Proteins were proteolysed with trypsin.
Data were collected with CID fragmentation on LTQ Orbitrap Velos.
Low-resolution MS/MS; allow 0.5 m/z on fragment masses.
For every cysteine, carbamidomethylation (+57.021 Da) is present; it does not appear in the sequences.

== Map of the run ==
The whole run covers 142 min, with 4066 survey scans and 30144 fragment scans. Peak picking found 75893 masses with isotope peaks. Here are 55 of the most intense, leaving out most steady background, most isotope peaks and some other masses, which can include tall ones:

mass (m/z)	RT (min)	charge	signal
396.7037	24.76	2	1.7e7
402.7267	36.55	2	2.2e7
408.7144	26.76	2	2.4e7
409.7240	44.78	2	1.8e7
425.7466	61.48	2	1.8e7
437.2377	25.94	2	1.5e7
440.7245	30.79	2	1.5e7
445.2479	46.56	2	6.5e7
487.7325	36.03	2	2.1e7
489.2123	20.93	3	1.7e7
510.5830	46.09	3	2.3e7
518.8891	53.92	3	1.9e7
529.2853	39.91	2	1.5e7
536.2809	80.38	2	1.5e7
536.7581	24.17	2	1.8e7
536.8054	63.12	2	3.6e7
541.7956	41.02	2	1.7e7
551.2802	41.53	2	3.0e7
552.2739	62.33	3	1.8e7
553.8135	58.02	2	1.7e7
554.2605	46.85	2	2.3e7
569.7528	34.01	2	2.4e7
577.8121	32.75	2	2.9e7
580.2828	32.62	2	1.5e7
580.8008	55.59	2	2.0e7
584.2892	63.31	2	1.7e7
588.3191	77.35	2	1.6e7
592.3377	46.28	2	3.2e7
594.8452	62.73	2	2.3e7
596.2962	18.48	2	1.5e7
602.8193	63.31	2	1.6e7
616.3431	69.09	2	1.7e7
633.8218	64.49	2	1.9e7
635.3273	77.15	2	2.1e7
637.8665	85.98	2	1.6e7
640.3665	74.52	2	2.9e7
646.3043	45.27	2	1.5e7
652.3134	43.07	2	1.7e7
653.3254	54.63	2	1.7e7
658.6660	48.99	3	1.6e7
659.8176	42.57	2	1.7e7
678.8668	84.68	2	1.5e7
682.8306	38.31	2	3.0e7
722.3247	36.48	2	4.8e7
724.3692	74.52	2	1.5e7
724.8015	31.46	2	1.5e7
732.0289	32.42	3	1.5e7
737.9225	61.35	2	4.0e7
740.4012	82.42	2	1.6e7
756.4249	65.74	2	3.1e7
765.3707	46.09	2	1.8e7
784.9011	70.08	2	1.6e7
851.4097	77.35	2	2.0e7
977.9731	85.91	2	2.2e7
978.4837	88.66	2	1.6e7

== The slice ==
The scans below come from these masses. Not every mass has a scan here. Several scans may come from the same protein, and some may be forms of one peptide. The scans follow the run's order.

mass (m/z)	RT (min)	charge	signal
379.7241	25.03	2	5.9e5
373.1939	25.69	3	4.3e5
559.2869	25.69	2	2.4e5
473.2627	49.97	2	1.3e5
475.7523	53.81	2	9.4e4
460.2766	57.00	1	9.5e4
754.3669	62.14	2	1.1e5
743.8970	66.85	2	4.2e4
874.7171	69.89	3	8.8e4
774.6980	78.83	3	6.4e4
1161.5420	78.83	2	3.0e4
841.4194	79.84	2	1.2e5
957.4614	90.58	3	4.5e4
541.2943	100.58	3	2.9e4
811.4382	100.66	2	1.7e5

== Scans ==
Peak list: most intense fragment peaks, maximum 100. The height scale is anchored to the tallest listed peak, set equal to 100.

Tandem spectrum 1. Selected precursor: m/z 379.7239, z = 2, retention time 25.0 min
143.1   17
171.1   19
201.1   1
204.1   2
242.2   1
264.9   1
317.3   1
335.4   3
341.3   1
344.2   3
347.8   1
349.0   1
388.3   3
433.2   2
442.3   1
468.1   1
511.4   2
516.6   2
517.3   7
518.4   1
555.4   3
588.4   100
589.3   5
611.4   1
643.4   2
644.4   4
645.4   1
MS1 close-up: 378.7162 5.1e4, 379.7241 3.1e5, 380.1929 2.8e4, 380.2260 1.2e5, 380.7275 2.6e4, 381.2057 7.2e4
Putative peptide: VAALAEGK - 90%
Interpreted peaks: y6 at 588.4; b2 at 171.1; a2 at 143.1; y5 at 517.3; y6 M+1 at 589.3; b6 at 555.4; y5 M+1 at 518.4

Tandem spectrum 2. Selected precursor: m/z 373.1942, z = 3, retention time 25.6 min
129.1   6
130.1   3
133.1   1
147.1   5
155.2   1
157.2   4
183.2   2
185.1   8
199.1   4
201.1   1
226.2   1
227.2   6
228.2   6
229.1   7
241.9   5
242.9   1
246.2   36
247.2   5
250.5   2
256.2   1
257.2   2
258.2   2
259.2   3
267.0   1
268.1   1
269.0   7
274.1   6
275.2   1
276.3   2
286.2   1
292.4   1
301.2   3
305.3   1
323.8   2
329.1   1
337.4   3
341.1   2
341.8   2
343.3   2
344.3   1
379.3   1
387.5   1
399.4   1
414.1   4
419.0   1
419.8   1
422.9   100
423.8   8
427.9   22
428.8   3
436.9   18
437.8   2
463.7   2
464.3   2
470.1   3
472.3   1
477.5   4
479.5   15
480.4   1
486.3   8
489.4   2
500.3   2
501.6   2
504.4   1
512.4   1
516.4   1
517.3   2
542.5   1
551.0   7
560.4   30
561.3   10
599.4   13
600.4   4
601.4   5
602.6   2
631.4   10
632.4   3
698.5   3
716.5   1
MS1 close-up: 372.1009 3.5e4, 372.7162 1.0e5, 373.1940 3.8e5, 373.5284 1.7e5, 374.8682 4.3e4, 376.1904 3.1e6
Putative peptide: CLSRPEEVK - 99%
Interpreted peaks: y7++ at 422.9; y2 at 246.2; b7-H2O++ at 427.9; b7++ at 436.9; y8++ at 479.5; y2-NH3 at 229.1; y1-H2O at 129.1; y2-H2O at 228.2; b2 at 274.1; y5 at 601.4; y1 at 147.1; b4++ at 259.2; y5++ at 301.2; y5 M+1 at 602.6

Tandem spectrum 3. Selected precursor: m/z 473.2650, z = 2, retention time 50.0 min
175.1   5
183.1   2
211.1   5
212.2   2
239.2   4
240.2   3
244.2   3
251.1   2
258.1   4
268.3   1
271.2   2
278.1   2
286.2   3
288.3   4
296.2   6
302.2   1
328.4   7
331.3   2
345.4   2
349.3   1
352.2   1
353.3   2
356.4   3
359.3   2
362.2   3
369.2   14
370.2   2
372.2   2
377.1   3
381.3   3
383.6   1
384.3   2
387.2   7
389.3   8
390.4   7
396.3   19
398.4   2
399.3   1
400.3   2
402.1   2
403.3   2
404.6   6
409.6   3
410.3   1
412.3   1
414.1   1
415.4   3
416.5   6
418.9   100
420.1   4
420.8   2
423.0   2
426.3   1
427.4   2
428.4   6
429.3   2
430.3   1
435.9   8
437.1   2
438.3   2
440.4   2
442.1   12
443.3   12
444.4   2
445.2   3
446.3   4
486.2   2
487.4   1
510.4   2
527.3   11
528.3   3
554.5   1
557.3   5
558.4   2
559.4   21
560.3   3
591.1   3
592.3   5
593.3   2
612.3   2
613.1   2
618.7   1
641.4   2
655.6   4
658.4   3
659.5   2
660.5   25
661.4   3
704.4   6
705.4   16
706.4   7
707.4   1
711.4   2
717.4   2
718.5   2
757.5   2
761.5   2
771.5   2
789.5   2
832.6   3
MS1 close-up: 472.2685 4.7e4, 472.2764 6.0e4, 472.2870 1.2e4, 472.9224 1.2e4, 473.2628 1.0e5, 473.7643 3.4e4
Putative peptide: MPGTVATLR - 80%
Interpreted peaks: y6 at 660.5; y5 at 559.4; b4-H2O at 369.2; y4-NH3 at 443.3; y3 at 389.3; b4 at 387.2; b2-H2O at 211.1; b6 at 557.3; y1 at 175.1; a3 at 258.1; y2 at 288.3; b3 at 286.2; y5 M+1 at 560.3; b7 at 658.4; y6 M+1 at 661.4; y3-NH3 at 372.2; b5 at 486.2; y4-NH3 M+1 at 444.4; b4-H2O M+1 at 370.2; b7 M+1 at 659.5

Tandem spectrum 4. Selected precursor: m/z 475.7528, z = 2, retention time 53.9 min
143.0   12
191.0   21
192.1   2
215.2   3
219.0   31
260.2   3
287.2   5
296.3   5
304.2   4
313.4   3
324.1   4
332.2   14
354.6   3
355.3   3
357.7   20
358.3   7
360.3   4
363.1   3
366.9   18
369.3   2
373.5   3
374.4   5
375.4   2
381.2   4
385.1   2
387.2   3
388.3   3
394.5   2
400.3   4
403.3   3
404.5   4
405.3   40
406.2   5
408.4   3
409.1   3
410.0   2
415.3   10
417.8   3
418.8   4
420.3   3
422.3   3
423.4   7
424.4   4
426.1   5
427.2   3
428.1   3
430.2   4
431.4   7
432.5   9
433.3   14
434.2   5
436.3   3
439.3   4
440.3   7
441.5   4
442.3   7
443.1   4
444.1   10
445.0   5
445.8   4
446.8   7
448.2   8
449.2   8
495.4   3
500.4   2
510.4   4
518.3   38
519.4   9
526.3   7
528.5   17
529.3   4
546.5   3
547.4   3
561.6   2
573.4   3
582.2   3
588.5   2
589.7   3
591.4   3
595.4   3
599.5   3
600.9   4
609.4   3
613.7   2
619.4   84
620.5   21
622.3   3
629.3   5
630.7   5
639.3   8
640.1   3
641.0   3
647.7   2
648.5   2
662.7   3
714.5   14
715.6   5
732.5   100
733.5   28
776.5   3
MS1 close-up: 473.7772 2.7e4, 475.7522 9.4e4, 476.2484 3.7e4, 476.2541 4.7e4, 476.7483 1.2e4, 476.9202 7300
Putative peptide: SMLTITER - 99%
Interpreted peaks: y6 at 732.5; y5 at 619.4; y3 at 405.3; y4 at 518.3; b2 at 219.0; y6 M+1 at 733.5; a2 at 191.0; y5 M+1 at 620.5; y6++ at 366.9; b3 at 332.2; b4 at 433.3; y6-H2O at 714.5; b4-H2O at 415.3; y4 M+1 at 519.4; y7++ at 432.5; y3 M+1 at 406.2; b4 M+1 at 434.2; y2-NH3 at 287.2; y6-H2O M+1 at 715.6; b7 at 776.5; y3-H2O at 387.2

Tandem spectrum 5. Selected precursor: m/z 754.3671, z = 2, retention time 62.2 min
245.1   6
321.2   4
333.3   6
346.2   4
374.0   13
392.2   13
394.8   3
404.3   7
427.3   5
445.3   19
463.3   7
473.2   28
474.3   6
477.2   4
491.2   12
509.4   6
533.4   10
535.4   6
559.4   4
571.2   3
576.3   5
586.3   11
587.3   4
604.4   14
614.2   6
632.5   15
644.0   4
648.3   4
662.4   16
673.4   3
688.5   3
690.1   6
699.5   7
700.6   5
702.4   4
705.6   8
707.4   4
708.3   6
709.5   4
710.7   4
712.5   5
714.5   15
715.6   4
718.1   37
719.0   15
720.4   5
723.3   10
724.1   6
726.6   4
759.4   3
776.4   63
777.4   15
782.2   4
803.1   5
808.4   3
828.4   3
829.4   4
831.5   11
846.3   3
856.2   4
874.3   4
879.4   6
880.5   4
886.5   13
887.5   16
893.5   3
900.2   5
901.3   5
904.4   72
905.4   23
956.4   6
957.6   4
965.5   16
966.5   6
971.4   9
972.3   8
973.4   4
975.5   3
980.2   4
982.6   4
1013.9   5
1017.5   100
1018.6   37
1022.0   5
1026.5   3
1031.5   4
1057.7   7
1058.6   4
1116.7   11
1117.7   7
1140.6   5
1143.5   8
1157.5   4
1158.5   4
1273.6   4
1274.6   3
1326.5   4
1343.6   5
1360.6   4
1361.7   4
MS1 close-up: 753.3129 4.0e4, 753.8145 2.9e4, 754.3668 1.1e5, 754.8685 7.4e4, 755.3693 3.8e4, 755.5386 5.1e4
Putative peptide: EDFVLQNEEASVK - 99%
Interpreted peaks: y9 at 1017.5; y8 at 904.4; y7 at 776.4; y9 M+1 at 1018.6; b4-H2O at 473.2; y8 M+1 at 905.4; y6 at 662.4; y8-NH3 at 887.5; y11++ at 632.5; b6-H2O at 714.5; y7 M+1 at 777.4; b5 at 604.4; b3 at 392.2; y8-H2O at 886.5; b4 at 491.2; b5-H2O at 586.3; y10 at 1116.7; y5 at 533.4; a4 at 463.3; y10 M+1 at 1117.7; y4 at 404.3; y9++ at 509.4; y3 at 333.3; b2 at 245.1; b12-H2O at 1343.6; a5 at 576.3; b12 at 1361.7; b10-NH3 at 1158.5; b10-H2O at 1157.5; b6-H2O M+1 at 715.6; b7-NH3 at 829.4; y7-NH3 at 759.4; b8 at 975.5; b7-H2O at 828.4

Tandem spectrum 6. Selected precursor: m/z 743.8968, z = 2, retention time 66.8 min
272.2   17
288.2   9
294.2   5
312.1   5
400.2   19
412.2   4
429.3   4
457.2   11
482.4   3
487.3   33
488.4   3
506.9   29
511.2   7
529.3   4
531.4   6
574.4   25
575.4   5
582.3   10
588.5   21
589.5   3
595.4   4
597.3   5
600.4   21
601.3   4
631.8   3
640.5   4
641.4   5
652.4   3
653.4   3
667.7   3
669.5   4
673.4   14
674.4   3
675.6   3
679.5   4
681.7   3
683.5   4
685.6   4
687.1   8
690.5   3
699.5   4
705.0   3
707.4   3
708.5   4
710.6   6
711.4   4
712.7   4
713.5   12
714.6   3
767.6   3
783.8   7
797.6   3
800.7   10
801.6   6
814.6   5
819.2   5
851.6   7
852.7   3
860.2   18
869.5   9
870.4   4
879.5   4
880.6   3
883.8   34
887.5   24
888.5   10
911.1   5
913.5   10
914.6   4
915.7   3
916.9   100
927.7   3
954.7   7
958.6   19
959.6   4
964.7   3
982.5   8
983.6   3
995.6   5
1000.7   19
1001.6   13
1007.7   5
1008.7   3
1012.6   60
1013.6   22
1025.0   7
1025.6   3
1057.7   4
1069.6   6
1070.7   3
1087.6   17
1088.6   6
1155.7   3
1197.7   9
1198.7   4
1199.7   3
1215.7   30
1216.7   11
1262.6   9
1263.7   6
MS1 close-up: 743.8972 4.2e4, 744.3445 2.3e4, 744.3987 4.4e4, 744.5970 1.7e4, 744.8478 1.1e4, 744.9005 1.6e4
Putative peptide: GTEAAVASSLLSQPR - 99%
Interpreted peaks: y4 at 487.3; b13 at 1215.7; y8 or b10 at 887.5; y5 or b7 at 600.4; y3 at 400.2; b11 at 1000.7; y9 at 958.6; y2 at 272.2; b12 at 1087.6; b11 M+1 at 1001.6; y6 at 713.5; b13 M+1 at 1216.7; b7-H2O at 582.3; y7 at 800.7; b3 at 288.2; b10-H2O or y8-H2O at 869.5; b13-H2O at 1197.7; b11-H2O at 982.5; b6-H2O at 511.2; y7 M+1 at 801.6; b12 M+1 at 1088.6; b12-H2O at 1069.6; y10 at 1057.7; b5-H2O at 412.2; y9 M+1 at 959.6; b6 at 529.3; y6 M+1 at 714.6; y4 M+1 at 488.4; b11-H2O M+1 at 983.6; b12-H2O M+1 at 1070.7

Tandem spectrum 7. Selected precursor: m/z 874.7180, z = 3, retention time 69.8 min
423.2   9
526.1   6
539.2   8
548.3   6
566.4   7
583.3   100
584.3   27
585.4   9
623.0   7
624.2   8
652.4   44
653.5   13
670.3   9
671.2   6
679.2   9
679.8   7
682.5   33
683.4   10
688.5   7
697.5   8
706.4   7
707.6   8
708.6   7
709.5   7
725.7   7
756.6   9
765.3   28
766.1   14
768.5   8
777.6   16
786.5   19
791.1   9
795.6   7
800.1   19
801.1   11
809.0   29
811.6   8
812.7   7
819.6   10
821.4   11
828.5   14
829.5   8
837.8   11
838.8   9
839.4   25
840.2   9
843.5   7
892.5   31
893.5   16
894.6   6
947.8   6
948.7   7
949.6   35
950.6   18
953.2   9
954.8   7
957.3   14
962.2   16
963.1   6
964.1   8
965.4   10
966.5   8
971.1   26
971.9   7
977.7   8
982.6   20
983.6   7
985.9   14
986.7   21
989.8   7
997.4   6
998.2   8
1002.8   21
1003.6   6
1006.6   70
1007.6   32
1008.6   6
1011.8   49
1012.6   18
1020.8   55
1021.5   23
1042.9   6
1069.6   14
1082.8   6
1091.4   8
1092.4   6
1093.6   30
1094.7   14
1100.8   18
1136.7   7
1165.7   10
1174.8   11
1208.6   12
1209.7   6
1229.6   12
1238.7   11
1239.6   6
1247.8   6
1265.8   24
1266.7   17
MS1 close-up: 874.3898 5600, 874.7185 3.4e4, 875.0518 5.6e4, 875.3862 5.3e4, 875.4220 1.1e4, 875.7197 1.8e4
Putative peptide: CAGHLIGGTDSCQGDSGGPLVCFEK - 99%
Interpreted peaks: y4 at 583.3; y9 at 1006.6; b21++ at 1020.8; b21-H2O++ at 1011.8; b6 at 652.4; y8 at 949.6; y5 at 682.5; y9 M+1 at 1007.6; y7 at 892.5; y10 at 1093.6; b16++ at 809.0; y4 M+1 at 584.3; b20++ at 971.1; y12 at 1265.8; b10 at 982.6; b22++ at 1100.8; y8 M+1 at 950.6; y12 M+1 at 1266.7; y14++ or y6-H2O at 777.6; y7 M+1 at 893.5; y10 M+1 at 1094.7; b11 at 1069.6; b17-H2O++ at 828.5; y19++ at 985.9; b6 M+1 at 653.5; y11 at 1208.6; b12 or b24-H2O++ at 1229.6; b24++ at 1238.7; y5 M+1 at 683.4; y3 at 423.2; b5 at 539.2; y13++ at 697.5; b7 at 709.5; y6 at 795.6; b10 M+1 at 983.6; y11 M+1 at 1209.7

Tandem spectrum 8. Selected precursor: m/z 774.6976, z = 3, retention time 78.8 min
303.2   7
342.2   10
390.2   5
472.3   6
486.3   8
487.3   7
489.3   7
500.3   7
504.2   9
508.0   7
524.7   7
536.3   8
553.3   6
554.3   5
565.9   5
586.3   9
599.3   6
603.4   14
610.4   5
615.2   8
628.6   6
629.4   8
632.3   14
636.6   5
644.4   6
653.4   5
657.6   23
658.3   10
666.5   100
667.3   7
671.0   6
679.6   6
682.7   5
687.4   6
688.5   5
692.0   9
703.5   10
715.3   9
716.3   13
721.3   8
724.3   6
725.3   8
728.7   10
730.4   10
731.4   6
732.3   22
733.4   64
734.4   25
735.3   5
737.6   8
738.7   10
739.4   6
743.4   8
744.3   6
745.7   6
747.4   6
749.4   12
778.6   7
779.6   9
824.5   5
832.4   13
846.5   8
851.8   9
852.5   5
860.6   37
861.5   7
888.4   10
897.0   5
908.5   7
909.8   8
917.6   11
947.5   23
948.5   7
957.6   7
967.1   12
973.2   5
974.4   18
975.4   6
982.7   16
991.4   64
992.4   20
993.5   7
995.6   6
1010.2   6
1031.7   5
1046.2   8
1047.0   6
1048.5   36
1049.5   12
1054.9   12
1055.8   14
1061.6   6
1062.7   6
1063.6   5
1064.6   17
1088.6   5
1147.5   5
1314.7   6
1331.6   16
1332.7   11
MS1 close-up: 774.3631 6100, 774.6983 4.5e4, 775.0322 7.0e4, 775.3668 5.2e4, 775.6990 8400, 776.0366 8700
Putative peptide: NVQFNYPQPSVTDVTQNSFH - 99%
Interpreted peaks: y12++ at 666.5; y6 at 733.4; b8 or y17++ at 991.4; y15++ at 860.6; y9 at 1048.5; y6 M+1 at 734.4; y8 at 947.5; b8-NH3 at 974.4; y12 at 1331.6; b5 at 603.4; y5 at 632.3; y6-NH3 at 716.3; y7 at 832.4; y9 M+1 at 1049.5; y18++ at 1054.9; b17++ at 967.1; b6-NH3 at 749.4; y12 M+1 at 1332.7; y16++ at 917.6; y13++ at 730.4; b3 at 342.2; y4 at 504.2; b5-NH3 at 586.3; y6-H2O at 715.3; y18-H2O++ at 1046.2; y4-H2O at 486.3; y5-NH3 at 615.2; y2 at 303.2; y8 M+1 at 948.5; b4 at 489.3; b8-NH3 M+1 at 975.4; b4-NH3 at 472.3; y10 at 1147.5; b9 at 1088.6; y3 at 390.2

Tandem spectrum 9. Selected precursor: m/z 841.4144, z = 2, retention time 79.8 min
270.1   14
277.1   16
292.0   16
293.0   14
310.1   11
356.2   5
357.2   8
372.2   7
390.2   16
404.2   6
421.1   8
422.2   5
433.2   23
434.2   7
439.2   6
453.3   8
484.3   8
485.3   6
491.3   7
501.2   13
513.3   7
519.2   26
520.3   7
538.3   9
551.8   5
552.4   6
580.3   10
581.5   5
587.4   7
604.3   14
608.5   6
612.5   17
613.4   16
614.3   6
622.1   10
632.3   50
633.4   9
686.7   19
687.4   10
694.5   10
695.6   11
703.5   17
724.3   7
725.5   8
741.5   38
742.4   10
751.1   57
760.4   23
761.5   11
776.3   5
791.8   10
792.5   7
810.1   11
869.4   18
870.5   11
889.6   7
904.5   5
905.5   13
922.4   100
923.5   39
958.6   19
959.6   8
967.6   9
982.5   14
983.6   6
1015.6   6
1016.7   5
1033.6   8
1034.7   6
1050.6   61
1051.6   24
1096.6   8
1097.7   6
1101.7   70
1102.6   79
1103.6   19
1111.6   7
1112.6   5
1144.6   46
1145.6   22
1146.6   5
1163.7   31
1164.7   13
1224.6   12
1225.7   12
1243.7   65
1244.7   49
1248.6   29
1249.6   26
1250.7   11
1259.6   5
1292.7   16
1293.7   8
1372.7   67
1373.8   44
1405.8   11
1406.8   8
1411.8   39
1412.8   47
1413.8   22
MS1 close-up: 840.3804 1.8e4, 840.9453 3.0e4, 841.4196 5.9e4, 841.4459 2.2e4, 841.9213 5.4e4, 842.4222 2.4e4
Putative peptide: FELELKPTGEVEQY - 90%
Interpreted peaks: y8 at 922.4; b12 at 1372.7; b11 at 1243.7; y9 at 1050.6; b13++ at 751.1; b5 at 632.3; b11 M+1 at 1244.7; b10 at 1144.6; b12 M+1 at 1373.8; y8 M+1 at 923.5; y10 at 1163.7; b4 at 519.2; y9 M+1 at 1051.6; b6 at 760.4; b8 at 958.6; y12++ at 703.5; b3 at 390.2; b2 at 277.1; y11 at 1292.7; a5 at 604.3; b4-H2O at 501.2; y10 M+1 at 1164.7; b11-H2O at 1225.7; y12 at 1405.8; b6 M+1 at 761.5; y2 at 310.1; b5 M+1 at 633.4; y4 at 538.3; y3-H2O at 421.1; y9-NH3 at 1033.6; b8 M+1 at 959.6; y11 M+1 at 1293.7; y12 M+1 at 1406.8; y6 at 724.3; b3-H2O at 372.2; a4 at 491.3; y3 at 439.2; y9-NH3 M+1 at 1034.7; b9 at 1015.6; y8-H2O at 904.5

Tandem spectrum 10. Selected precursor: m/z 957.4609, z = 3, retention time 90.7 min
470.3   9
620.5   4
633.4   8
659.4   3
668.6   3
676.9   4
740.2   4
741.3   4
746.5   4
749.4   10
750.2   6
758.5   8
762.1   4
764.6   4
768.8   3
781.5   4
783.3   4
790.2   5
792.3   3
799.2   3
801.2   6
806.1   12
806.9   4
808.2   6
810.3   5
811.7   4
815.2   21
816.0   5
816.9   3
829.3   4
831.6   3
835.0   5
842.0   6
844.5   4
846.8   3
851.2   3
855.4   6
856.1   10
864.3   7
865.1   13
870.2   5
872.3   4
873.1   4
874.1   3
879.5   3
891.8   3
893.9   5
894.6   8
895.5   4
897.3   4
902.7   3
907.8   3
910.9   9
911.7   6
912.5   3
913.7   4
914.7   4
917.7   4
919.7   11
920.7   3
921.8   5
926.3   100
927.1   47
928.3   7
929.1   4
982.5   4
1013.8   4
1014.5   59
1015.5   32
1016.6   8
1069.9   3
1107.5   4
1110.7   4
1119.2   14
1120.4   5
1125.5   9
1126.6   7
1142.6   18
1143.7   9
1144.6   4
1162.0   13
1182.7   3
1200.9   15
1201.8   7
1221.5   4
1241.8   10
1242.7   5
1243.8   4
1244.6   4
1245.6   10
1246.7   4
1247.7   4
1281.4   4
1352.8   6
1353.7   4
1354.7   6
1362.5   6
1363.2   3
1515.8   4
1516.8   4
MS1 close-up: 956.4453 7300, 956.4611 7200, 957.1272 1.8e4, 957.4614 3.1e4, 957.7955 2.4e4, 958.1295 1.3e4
Putative peptide: SLGPHSCSAN[+0.9840]GLGLYLVQGPNLYCYK as its M+1 isotope - 90%
Interpreted peaks: y8 at 1014.5; y8 M+1 at 1015.5; b16++ at 815.2; y9 at 1142.6; b23++ at 1200.9; b22++ at 1119.2; b16-H2O++ at 806.1; b18-H2O++ at 919.7; y10 at 1241.8; b15-H2O++ at 749.4; y3 at 470.3; y9-NH3 at 1125.5; y9 M+1 at 1143.7; b15++ at 758.5; y4 at 633.4; y9-NH3 M+1 at 1126.6; y11 at 1354.7; b14 at 1352.8; y10 M+1 at 1242.7; b15 at 1515.8; b14 M+1 at 1353.7; y5 at 746.5; b14++ at 676.9; b15 M+1 at 1516.8; y14++ at 844.5; b9-H2O at 879.5

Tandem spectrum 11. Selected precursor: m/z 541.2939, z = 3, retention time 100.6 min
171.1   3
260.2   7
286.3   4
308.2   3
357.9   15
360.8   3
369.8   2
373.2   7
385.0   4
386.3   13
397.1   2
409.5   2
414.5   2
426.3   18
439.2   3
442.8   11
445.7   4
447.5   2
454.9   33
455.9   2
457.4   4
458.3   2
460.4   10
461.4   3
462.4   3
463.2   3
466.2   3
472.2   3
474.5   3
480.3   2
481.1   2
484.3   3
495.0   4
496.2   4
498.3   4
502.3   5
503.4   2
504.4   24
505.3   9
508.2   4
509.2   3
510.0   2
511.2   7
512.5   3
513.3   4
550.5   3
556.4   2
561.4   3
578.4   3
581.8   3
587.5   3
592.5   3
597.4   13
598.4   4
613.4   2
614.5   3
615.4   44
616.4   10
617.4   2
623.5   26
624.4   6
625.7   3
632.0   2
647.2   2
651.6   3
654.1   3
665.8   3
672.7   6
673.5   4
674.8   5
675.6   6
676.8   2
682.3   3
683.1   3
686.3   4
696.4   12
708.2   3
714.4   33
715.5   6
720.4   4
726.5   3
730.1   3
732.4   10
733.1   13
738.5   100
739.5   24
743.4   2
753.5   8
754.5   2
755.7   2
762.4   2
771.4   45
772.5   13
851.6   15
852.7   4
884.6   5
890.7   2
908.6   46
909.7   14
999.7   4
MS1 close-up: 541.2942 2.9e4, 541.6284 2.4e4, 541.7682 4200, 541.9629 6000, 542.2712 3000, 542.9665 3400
Putative peptide: SAVDELVGIDYSLLK - 99%
Interpreted peaks: y6 at 738.5; y8 at 908.6; b8 at 771.4; b6 at 615.4; y8++ at 454.9; b7 at 714.4; y5 at 623.5; y6 M+1 at 739.5; y9++ at 504.4; y7++ at 426.3; y7 at 851.6; b7++ at 357.9; y8 M+1 at 909.7; b6-H2O at 597.4; b8++ at 386.3; b8 M+1 at 772.5; b7-H2O at 696.4; b9++ at 442.8; b6 M+1 at 616.4; y13++ at 732.4; y4 at 460.4; b8-H2O at 753.5; b4 at 373.2; y2 at 260.2; b7 M+1 at 715.5; y5 M+1 at 624.4; b5 at 502.3; b9 at 884.6; b6-H2O M+1 at 598.4; y7 M+1 at 852.7; y4 M+1 at 461.4; b5-H2O at 484.3; b8-H2O M+1 at 754.5

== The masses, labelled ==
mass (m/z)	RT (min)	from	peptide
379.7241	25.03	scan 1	VAALAEGK
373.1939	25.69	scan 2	CLSRPEEVK
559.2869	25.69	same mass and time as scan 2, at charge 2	CLSRPEEVK
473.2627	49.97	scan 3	MPGTVATLR (uncertain)
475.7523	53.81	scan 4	SMLTITER
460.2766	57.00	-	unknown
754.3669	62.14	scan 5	EDFVLQNEEASVK
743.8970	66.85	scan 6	GTEAAVASSLLSQPR
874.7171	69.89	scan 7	CAGHLIGGTDSCQGDSGGPLVCFEK
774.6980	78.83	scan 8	NVQFNYPQPSVTDVTQNSFH
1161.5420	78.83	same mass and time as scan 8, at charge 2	NVQFNYPQPSVTDVTQNSFH
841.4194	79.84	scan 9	FELELKPTGEVEQY
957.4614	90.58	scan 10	SLGPHSCSAN[+0.9840]GLGLYLVQGPNLYCYK as its M+1 isotope
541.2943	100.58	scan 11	SAVDELVGIDYSLLK
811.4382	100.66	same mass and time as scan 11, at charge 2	SAVDELVGIDYSLLK